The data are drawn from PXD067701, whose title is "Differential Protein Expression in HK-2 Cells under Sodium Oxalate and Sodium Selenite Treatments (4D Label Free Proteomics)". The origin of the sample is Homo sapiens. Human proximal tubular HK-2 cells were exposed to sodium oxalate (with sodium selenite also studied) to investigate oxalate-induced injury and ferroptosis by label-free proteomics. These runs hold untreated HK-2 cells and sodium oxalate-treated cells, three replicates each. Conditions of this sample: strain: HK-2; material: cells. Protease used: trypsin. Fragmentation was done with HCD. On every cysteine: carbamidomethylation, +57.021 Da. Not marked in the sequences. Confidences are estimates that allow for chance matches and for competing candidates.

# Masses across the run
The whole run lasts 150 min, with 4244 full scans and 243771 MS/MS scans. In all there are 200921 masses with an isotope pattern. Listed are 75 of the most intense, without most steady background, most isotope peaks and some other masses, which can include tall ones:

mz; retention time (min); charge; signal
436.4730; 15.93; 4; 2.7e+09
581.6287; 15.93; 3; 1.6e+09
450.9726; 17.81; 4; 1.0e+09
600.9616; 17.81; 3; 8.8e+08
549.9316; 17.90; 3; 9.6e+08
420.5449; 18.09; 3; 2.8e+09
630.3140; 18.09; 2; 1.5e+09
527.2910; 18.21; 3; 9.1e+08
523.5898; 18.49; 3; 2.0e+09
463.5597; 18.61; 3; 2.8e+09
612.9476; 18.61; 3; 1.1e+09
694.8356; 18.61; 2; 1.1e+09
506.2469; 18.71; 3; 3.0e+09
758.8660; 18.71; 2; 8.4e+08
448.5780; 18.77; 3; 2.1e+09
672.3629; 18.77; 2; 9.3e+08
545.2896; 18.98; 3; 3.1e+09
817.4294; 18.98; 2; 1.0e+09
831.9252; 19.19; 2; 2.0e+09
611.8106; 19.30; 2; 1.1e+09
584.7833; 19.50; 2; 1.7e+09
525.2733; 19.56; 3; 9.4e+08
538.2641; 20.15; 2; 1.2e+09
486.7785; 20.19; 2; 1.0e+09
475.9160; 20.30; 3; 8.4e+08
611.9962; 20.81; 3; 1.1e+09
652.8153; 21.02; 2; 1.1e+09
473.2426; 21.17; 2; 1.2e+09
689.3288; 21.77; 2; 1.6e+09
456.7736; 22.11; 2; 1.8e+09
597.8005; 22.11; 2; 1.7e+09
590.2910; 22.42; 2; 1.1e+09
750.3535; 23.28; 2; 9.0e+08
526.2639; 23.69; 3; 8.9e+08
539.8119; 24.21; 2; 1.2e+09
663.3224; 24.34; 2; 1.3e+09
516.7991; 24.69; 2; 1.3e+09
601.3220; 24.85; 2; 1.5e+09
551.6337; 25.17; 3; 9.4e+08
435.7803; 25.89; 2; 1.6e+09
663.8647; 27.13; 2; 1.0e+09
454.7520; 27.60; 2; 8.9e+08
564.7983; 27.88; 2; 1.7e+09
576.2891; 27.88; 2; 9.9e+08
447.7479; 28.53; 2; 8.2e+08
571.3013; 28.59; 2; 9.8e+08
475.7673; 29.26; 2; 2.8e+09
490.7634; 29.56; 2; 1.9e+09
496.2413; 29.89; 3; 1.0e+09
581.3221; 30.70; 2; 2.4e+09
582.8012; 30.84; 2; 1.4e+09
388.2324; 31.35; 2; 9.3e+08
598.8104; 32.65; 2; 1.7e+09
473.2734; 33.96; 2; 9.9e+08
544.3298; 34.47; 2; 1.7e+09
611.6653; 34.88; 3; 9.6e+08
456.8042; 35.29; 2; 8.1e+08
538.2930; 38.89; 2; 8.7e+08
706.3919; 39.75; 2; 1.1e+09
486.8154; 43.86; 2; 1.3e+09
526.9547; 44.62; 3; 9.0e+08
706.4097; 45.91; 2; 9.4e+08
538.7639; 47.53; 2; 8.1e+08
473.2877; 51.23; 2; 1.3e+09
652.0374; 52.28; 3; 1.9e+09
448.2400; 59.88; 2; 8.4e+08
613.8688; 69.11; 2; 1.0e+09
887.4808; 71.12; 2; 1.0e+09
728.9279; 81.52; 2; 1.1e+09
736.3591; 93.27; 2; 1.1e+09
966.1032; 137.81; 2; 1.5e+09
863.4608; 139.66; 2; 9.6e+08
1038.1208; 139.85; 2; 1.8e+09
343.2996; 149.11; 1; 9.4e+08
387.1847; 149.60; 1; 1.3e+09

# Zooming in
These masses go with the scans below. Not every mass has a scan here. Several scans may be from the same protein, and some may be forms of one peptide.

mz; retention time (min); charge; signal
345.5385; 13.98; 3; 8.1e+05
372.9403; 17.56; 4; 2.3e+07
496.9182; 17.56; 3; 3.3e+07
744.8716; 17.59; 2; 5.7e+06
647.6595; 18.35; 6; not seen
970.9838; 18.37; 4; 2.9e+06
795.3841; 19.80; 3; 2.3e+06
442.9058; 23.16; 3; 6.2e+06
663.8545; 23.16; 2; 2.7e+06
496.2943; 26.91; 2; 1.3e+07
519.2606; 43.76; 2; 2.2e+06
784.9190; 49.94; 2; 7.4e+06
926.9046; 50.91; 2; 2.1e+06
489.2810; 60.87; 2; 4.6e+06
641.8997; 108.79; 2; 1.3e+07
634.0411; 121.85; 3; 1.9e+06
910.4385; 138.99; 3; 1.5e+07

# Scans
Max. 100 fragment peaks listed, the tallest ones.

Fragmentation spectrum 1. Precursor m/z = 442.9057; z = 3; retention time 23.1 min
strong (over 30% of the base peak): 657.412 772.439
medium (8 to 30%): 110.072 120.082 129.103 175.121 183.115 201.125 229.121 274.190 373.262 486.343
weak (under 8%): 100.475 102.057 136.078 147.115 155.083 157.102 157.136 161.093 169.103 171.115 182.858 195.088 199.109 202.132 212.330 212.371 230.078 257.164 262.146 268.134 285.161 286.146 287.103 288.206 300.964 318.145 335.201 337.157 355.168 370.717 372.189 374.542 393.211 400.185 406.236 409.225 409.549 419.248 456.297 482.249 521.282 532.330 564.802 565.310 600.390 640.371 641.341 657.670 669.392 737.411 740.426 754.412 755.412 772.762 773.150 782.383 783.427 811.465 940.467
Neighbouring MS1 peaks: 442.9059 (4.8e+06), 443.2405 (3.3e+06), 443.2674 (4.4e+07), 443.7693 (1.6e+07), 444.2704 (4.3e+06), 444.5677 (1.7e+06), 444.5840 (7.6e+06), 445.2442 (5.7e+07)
Identified fragments:
175.121,y1
110.072,H immonium
564.802,y10^2
532.330,y4
286.146,b3
669.392,y5
171.115,a2
521.282,y9^2
740.426,y6
419.248,y3
811.465,y7
335.201,y5^2
199.109,b2
288.206,y2
406.236,y7^2
102.057,E immonium
370.717,y6^2
268.134,b3-18
Possible peptides:
- TPSTEAAHIMLR, 99%
Source protein: Tight junction protein 1 (TJP1, Q07157)

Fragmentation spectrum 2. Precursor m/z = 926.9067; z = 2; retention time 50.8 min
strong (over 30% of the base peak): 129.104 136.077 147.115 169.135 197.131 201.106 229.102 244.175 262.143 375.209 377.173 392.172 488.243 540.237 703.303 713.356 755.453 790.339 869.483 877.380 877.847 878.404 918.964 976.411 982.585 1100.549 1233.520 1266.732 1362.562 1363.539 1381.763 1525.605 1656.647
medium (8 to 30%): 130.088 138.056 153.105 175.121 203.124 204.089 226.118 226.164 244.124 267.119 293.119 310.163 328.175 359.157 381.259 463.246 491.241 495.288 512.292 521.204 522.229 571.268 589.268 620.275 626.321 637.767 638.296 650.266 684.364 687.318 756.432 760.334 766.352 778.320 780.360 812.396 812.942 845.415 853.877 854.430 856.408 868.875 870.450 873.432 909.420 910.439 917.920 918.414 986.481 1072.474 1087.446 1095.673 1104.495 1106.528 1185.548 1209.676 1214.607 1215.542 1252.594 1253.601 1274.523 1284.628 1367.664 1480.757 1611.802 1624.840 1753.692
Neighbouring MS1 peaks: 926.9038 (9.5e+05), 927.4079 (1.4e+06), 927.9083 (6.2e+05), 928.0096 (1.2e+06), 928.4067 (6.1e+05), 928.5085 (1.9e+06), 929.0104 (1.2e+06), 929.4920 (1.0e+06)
Identified fragments:
877.380,b7
1525.605,y11
790.339,y6
129.104,y1-18
197.131,b2
1362.562,y10
262.143,y2
976.411,y7
540.237,y4
147.115,y1
1233.520,y9
169.135,a2
136.077,Y immonium
1656.647,y12
377.173,y3
703.303,y5
392.172,int PMY
1104.495,y8
1087.446,y8-17
130.088,y1-17
778.320,int PMYEEQ
328.175,b3
491.241,b4
463.246,a4
244.124,y2-18
620.275,b5
359.157,y3-18
310.163,b3-18
522.229,y4-18
1753.692,y13
Possible peptides:
- VPMYEEQWSYYDDK, 99%
Source protein: Tight junction protein 1 (TJP1, Q07157)

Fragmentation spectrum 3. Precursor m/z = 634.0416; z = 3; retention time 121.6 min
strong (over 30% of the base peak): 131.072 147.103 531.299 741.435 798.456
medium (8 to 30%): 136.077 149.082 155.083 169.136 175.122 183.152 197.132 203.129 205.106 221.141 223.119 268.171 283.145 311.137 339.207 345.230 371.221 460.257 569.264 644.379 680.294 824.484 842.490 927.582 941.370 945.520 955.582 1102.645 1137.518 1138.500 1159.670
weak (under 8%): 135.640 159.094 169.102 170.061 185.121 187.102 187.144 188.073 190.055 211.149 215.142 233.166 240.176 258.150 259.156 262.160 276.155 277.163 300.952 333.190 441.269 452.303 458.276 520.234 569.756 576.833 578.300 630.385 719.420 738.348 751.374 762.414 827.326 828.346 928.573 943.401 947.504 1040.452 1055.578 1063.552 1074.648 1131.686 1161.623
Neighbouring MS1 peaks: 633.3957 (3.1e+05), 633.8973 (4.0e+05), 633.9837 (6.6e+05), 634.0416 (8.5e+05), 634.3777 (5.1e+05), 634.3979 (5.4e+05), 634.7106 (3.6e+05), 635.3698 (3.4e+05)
Identified fragments:
798.456,y8
741.435,b7
531.299,y5
371.221,b7^2
955.582,b9
842.490,b8
945.520,y9
1159.670,b11
927.582,a9
339.207,int GPIA
644.379,y6
824.484,b8-18
345.230,y3
175.122,y1
460.257,y4
1102.645,b10
1131.686,a11
Possible peptides:
- AGFLRPVTIFGPIADVAR, 99%
Source protein: Tight junction protein 1 (TJP1, Q07157)

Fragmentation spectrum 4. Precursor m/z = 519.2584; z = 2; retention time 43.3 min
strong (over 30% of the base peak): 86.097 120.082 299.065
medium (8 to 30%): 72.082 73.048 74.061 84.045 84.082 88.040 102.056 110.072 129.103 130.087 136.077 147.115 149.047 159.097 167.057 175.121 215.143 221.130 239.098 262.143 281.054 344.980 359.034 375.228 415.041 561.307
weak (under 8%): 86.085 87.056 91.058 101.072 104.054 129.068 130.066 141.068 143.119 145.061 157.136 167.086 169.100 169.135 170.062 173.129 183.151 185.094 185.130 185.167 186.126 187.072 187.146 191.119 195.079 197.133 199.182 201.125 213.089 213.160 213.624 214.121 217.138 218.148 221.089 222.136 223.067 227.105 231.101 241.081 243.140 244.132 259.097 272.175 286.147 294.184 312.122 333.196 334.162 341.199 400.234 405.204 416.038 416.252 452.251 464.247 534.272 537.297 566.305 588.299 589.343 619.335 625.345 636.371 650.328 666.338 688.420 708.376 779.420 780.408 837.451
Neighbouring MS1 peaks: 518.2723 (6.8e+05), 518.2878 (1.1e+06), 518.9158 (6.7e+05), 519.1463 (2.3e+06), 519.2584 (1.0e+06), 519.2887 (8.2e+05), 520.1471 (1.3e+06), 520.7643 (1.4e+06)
Identified fragments:
86.097,L/I immonium
120.082,F immonium
147.115,y1
129.103,y1-18
102.056,a1
84.082,K-17 immonium
84.045,E-18 immonium
262.143,y2
561.307,y4
130.087,y1-17
375.228,y3
88.040,D immonium
779.420,y6
231.101,a2
241.081,b2-18
708.376,y5
312.122,b3-18
259.097,b2
244.132,y2-18
Possible peptides:
- EEAFWIDK, 95%
Source protein: Apoptotic chromatin condensation inducer in the nucleus (ACIN1, Q9UKV3)

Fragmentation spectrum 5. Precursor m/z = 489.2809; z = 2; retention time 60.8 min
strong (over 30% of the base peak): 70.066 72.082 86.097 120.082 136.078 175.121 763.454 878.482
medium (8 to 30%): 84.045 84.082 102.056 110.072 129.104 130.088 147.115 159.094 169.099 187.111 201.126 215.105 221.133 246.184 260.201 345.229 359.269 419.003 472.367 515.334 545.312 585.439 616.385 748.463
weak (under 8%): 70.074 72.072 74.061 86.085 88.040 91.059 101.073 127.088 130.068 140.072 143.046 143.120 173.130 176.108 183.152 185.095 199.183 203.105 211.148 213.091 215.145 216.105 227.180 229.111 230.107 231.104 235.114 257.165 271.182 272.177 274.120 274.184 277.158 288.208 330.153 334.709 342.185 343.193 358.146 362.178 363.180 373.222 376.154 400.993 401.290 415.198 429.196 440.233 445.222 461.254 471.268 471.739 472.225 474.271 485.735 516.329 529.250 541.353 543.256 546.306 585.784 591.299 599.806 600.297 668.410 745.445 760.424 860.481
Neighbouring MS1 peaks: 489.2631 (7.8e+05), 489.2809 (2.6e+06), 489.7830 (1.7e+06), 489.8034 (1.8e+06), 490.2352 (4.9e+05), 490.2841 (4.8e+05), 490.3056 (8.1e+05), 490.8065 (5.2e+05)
Identified fragments:
72.082,V immonium
86.097,L/I immonium
120.082,F immonium
763.454,y6
878.482,y7
175.121,y1
616.385,y5
215.105,b2
187.111,a2
515.334,y4
288.208,y2
88.040,D immonium
401.290,y3
74.061,T immonium
860.481,y7-18
271.182,y2-17
745.445,y6-18
373.222,y6-18^2
362.178,b3
Possible peptides:
- VDFTNIIR, 99%
Source protein: Tight junction protein 1 (TJP1, Q07157)

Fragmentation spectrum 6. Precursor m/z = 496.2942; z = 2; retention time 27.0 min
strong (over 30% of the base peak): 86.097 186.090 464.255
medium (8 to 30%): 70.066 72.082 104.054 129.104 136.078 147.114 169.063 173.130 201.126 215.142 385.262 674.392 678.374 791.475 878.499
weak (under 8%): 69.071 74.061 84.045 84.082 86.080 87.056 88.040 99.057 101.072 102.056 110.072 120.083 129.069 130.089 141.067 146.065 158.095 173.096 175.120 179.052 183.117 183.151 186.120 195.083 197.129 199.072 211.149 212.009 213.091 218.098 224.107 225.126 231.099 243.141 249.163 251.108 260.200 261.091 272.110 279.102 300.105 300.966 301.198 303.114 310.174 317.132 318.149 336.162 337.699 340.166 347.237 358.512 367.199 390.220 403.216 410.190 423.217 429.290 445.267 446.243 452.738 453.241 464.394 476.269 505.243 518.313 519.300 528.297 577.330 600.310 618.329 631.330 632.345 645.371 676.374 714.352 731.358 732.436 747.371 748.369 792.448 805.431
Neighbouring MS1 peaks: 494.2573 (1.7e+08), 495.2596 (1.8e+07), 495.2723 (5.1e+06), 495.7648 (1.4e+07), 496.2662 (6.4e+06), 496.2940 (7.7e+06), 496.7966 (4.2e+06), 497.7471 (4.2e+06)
Identified fragments:
86.097,L/I immonium
878.499,y8
129.104,y1-18
678.374,y6
173.130,a2
147.114,y1
201.126,b2
791.475,y7
577.330,y5
84.045,E-18 immonium
84.082,K-17 immonium
102.056,E immonium
130.089,y1-17
260.200,y2
74.061,T immonium
183.117,b2-18
347.237,y3
476.269,y4
Possible peptides:
- ISITTESLK, 95%
Source protein: Apoptotic chromatin condensation inducer in the nucleus (ACIN1, Q9UKV3)

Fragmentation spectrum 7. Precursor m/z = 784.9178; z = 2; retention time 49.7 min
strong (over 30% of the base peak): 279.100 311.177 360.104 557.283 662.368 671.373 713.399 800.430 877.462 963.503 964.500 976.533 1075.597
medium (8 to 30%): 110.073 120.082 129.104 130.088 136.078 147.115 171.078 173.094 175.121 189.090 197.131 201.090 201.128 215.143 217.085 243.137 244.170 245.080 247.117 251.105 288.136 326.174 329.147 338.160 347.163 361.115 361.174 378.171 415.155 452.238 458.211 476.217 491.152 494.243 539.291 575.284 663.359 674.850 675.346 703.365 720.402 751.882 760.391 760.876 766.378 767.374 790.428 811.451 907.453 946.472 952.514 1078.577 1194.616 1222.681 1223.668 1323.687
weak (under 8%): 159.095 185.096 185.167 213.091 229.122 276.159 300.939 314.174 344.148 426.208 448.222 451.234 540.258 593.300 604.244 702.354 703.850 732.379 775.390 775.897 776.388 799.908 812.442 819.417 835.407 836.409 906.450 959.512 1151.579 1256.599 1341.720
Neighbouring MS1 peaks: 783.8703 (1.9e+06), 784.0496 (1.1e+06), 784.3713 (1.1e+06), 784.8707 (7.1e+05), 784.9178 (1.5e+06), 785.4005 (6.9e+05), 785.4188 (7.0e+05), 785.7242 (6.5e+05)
Identified fragments:
976.533,y8
877.462,y7
662.368,y5
1075.597,y9
175.121,y1
120.082,F immonium
1222.681,y10
136.078,Y immonium
329.147,b4-18
476.217,b5-18
347.163,b4
575.284,b6-18
790.428,y6
189.090,b2
452.238,y3
907.453,b9
171.078,b2-18
776.388,precursor-17^2
775.897,precursor-18^2
593.300,b6
959.512,y8-17
Possible peptides:
- STGTFVVSQPLNYR, 99%
Source protein: 4-trimethylaminobutyraldehyde dehydrogenase (ALDH9A1, P49189)
Likely co-fragmented peptide: DEDMLYSPELAQR [z=2] - b2 245.080, b4 491.152, y6 713.399, y7 800.430, y8 963.503

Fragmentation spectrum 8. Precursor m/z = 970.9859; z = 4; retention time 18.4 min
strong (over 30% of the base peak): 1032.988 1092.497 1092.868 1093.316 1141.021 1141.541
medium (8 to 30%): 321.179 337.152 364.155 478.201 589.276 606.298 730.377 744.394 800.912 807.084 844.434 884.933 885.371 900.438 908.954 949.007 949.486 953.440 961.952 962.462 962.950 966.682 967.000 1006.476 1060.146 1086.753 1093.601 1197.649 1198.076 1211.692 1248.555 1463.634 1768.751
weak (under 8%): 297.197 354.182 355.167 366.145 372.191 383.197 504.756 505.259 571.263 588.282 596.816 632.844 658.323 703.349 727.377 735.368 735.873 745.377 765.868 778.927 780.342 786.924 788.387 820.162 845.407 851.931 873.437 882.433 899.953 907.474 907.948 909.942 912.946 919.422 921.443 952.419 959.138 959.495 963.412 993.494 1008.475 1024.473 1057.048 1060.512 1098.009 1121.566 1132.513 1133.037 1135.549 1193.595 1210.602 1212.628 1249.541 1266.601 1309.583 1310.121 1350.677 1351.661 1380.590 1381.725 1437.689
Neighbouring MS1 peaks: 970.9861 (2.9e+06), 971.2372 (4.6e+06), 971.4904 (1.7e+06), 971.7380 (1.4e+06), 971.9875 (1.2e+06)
Identified fragments:
1141.021,y21^2
1032.988,y19^2
800.912,b15^2
908.954,b17^2
1463.634,y13
478.201,b4
606.298,b5
844.434,b16^2
364.155,b3
321.179,y3
900.438,b17-17^2
1248.555,y11
899.953,b17-18^2
372.191,int ENK
1024.473,y19-17^2
571.263,y5
1350.677,b13
1132.513,y21-17^2
1121.566,b10
505.259,b9^2 13C
735.873,b14-17^2
596.816,b11^2
1008.475,b9
1057.048,b20^2
735.368,b14-18^2
504.756,b9^2
919.422,y8
959.138,b27^3
588.282,b5-18
703.349,b6
Possible peptides:
- SFENKPPAHIAASHLSEPAKPAHSQNQSNFSSYSSK, 99%
Source protein: Tight junction protein 1 (TJP1, Q07157)

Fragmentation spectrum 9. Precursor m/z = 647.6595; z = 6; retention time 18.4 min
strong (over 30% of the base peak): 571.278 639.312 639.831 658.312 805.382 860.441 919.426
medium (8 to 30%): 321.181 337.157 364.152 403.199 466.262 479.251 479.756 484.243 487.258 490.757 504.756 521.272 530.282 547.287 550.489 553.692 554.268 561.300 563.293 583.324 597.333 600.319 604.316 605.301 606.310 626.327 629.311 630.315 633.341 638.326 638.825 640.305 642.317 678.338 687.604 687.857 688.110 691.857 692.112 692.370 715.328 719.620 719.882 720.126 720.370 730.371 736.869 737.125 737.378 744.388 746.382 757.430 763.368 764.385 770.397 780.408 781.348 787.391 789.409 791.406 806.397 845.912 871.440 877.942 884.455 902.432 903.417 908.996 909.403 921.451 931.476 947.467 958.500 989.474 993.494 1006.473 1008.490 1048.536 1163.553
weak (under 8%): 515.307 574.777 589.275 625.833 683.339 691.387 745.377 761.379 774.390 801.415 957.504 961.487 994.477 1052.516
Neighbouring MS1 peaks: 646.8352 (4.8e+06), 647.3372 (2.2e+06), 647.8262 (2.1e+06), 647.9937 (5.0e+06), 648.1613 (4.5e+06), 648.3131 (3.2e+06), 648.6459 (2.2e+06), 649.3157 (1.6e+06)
Same neutral mass as scan 8, at another charge and at about the same time. Recurring here: scan 8's b3, b9, b9^2, y3 and y8.
Identified fragments:
658.312,y6
571.278,y5
805.382,y7
919.426,y8
321.181,y3
484.243,y4
504.756,b9^2
606.310,b17^3
1006.473,y9
1048.536,b20-17^2
640.305,y6-18
737.378,b21^3
871.440,b8
561.300,b10^2
744.388,b14^2
563.293,b16^3
364.152,b3
1008.490,b9
403.199,y7^2
589.275,b5-17
957.504,b18^2
Possible peptides:
- SFENKPPAHIAASHLSEPAKPAHSQNQSNFSSYSSK, 90%
Source protein: Tight junction protein 1 (TJP1, Q07157)

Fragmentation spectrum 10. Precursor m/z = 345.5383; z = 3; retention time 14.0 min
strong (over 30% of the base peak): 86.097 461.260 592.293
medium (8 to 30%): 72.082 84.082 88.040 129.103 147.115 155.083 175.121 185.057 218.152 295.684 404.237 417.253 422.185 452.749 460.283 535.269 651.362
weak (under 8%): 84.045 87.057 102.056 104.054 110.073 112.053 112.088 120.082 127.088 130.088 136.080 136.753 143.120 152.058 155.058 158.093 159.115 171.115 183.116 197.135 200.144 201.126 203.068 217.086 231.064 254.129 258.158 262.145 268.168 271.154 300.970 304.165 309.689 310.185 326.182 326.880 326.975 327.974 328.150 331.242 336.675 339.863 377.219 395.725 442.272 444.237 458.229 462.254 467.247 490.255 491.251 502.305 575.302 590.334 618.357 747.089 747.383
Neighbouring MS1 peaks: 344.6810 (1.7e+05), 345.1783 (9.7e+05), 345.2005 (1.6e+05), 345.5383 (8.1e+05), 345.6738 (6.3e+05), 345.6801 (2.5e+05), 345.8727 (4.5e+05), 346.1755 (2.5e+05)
Identified fragments:
86.097,L/I immonium
461.260,y7^2
175.121,y1
452.749,y7-17^2
417.253,y3
651.362,y5
404.237,y6^2
102.056,E immonium
84.045,E-18 immonium
112.088,R-17 immonium
339.863,precursor-17^3
110.073,H immonium
618.357,b5
200.144,a2
158.093,y1-17
395.725,y6-17^2
326.182,y5^2
304.165,y2
87.057,N immonium
Possible peptides:
- INRPHLER, 99%
Source protein: 4-trimethylaminobutyraldehyde dehydrogenase (ALDH9A1, P49189)

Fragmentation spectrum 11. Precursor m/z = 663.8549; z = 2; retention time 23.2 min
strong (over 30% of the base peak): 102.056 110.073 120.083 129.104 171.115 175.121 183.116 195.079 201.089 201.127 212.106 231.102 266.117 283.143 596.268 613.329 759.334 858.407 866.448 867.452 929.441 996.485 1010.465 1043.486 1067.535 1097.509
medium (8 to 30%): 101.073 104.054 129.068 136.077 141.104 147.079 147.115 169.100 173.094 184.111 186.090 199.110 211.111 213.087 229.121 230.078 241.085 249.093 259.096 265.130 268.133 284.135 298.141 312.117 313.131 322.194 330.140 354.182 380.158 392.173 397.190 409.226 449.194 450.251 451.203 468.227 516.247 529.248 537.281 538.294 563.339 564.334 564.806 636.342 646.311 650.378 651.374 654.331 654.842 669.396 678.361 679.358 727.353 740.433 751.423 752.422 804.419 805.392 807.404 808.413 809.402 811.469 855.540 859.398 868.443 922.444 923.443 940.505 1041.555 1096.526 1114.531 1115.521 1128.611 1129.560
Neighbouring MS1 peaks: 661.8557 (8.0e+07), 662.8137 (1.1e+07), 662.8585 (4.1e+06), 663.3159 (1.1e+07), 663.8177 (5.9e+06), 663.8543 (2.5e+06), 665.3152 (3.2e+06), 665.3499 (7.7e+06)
The same neutral mass as scan 1, in a different charge state and at about the same time. Recurring here: scan 1's b2, y1, y5, y6, y7 and y10^2.
Identified fragments:
175.121,y1
102.056,E immonium
613.329,y11^2
110.073,H immonium
171.115,a2
1128.611,y10
811.469,y7
654.842,precursor-18^2
669.396,y5
740.433,y6
199.110,b2
1041.555,y9
940.505,y8
564.806,y10^2
104.054,M immonium
268.133,b3-18
Possible peptides:
- TPSTEAAHIMLR, 90%
Source protein: Tight junction protein 1 (TJP1, Q07157)

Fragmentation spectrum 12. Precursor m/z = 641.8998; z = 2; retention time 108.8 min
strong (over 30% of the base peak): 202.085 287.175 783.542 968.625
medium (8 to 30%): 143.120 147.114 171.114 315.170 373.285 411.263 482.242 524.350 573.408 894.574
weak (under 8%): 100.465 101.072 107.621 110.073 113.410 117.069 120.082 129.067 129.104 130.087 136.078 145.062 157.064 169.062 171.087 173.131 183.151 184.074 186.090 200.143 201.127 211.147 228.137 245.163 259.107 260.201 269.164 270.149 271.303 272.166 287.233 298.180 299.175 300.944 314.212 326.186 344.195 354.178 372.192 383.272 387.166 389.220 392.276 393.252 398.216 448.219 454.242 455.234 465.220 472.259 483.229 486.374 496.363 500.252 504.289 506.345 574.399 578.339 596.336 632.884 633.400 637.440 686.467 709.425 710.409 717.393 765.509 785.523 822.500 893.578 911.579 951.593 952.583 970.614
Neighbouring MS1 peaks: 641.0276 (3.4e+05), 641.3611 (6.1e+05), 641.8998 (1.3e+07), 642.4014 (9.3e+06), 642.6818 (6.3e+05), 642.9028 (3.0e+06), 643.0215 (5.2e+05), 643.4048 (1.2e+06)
Identified fragments:
968.625,y8
287.175,a3
202.085,b2
315.170,b3
147.114,y1
260.201,y2
951.593,y8-17
129.104,y1-18
130.087,y1-17
101.072,Q immonium
184.074,b2-18
Possible peptides:
- NSLEKILPQLK, 70%
Source protein: Interferon-induced protein with tetratricopeptide repeats 3 (IFIT3, O14879), if the peptide is right

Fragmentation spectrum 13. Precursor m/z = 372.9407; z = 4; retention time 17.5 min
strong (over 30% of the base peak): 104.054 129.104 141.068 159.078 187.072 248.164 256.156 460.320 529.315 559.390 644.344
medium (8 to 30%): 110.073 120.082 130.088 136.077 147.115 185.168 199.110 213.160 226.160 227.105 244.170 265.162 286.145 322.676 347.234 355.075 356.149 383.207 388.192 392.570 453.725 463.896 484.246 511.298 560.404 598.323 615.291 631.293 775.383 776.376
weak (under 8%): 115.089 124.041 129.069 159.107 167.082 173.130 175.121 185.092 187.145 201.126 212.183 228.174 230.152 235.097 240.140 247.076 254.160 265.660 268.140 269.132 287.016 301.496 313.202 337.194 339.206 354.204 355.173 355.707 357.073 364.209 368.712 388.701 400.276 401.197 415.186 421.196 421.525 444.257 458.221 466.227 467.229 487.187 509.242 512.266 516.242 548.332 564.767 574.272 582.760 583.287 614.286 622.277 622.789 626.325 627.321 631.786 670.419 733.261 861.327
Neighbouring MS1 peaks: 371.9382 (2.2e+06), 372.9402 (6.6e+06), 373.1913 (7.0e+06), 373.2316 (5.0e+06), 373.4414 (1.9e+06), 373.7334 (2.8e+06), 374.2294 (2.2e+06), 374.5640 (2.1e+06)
Identified fragments:
129.104,y1-18
104.054,M immonium
644.344,y5
256.156,y4-18^2
529.315,y4
147.115,y1
265.162,y4^2
775.383,y6
356.149,int PEE
631.293,y10^2
388.192,y6^2
484.246,int KPEE
226.160,y2-18
130.088,y1-17
463.896,y11^3
383.207,int ERP
244.170,y2
453.725,y7^2
322.676,y5^2
511.298,y4-18
400.276,y3
627.321,y5-17
421.196,y10^3
614.286,b10-18^2
622.277,y10-18^2
228.174,b2
582.760,y9^2
509.242,y8-18^2
626.325,y5-18
733.261,int PEEMMD
Possible peptides:
- VKPEEMMDERPK, 99%
Source protein: Apoptotic chromatin condensation inducer in the nucleus (ACIN1, Q9UKV3)

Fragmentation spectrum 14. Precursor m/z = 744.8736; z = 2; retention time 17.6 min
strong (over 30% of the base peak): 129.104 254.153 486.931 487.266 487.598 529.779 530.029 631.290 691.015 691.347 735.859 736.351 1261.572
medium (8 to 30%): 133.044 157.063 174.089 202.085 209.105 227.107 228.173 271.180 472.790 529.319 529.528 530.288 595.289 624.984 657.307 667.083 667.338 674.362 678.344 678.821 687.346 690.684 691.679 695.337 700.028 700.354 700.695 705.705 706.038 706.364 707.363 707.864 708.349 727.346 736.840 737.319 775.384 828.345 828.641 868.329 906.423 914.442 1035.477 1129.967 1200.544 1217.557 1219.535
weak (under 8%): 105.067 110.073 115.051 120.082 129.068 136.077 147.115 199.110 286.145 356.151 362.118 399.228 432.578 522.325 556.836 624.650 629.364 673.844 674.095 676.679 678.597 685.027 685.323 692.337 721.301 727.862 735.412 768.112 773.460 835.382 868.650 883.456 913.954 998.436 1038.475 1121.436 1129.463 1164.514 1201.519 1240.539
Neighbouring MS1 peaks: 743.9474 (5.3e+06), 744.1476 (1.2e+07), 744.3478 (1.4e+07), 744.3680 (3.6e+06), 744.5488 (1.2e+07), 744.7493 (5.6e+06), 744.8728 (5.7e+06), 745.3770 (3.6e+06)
Same neutral mass as scan 13, in a different charge state and at about the same time. The peaks in common include scan 13's b2, y1, y4, y6 and y10^2.
Identified fragments:
129.104,y1-18
631.290,y10^2
735.859,precursor-18^2
736.351,precursor-17^2
1261.572,y10
529.319,y4
1035.477,y8
695.337,y11^2
906.423,y7
228.173,b2
775.384,y6
147.115,y1
1164.514,y9
Possible peptides:
- VKPEEMMDERPK, 99%
Source protein: Apoptotic chromatin condensation inducer in the nucleus (ACIN1, Q9UKV3)

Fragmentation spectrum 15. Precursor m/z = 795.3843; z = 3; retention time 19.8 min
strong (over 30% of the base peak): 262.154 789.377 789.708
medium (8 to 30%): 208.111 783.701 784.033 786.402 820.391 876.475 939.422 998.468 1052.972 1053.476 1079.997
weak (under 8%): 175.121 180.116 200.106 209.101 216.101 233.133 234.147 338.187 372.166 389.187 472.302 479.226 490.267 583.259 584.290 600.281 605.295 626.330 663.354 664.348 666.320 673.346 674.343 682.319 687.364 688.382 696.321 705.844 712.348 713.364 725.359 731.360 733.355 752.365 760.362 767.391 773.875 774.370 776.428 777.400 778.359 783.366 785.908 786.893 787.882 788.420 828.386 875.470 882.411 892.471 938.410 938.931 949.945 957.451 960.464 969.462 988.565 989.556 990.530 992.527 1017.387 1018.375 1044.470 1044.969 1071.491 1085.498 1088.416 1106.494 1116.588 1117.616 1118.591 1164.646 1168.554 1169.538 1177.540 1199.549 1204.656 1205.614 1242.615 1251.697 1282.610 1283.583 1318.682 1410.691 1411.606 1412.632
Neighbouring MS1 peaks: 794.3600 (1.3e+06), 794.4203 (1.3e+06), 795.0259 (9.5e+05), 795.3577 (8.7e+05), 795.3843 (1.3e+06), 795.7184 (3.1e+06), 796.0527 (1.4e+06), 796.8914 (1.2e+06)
Identified fragments:
789.708,precursor-17^3
789.377,precursor-18^3
262.154,y2
1053.476,b18-17^2
1079.997,y18^2
820.391,y7
208.111,b2-18
998.468,y17^2
1052.972,b18-18^2
939.422,y8-18
1168.554,b10-17
957.451,y8
584.290,b10-18^2
712.348,b6-17
1199.549,y10
490.267,y4
774.370,b13-17^2
479.226,y8^2
175.121,y1
733.355,y6
828.386,y14^2
600.281,y10^2
938.931,b16-18^2
1282.610,b11-17
1071.491,y18-17^2
389.187,b3
605.295,y5
216.101,int SQ
705.844,b12-17^2
1085.498,y9
773.875,b13-18^2
949.945,y16^2
372.166,b3-17
Possible peptides:
- QPYPSRPPFDNQHSQDLDSR, 99%
Source protein: Tight junction protein 1 (TJP1, Q07157)

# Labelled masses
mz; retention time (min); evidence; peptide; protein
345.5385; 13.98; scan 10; INRPHLER; ALDH9A1
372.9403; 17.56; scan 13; VKPEEMMDERPK; ACIN1
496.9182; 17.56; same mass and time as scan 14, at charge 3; VKPEEMMDERPK; ACIN1
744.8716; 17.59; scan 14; VKPEEMMDERPK; ACIN1
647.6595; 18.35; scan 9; SFENKPPAHIAASHLSEPAKPAHSQNQSNFSSYSSK; TJP1
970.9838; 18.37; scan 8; SFENKPPAHIAASHLSEPAKPAHSQNQSNFSSYSSK; TJP1
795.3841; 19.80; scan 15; QPYPSRPPFDNQHSQDLDSR; TJP1
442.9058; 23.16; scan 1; TPSTEAAHIMLR; TJP1
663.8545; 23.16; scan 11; TPSTEAAHIMLR; TJP1
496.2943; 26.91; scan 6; ISITTESLK; ACIN1
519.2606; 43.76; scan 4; EEAFWIDK; ACIN1
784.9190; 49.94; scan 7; STGTFVVSQPLNYR; ALDH9A1
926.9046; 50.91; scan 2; VPMYEEQWSYYDDK; TJP1
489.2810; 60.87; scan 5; VDFTNIIR; TJP1
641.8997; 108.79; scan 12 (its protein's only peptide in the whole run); NSLEKILPQLK (uncertain); IFIT3, if the peptide is right (rests on one peptide)
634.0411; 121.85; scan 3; AGFLRPVTIFGPIADVAR; TJP1
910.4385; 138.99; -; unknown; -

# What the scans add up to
- Scans 1, 2, 3, 5, 8, 9, 11 and 15: 6 peptides of Tight junction protein 1 (TJP1, Q07157). These scans cover residues 473-480, 641-658, 976-987, 1084-1117 and 1366-1401 of its 1748 residues.
- Scans 4, 6, 13 and 14: 3 peptides of Apoptotic chromatin condensation inducer in the nucleus (ACIN1, Q9UKV3). These scans cover residues 314-325, 864-872 and 1040-1047 of its 1341 residues.
- Scans 7 and 10: 2 peptides of 4-trimethylaminobutyraldehyde dehydrogenase (ALDH9A1, P49189). These scans cover residues 2-15 and 331-338 of its 494 residues.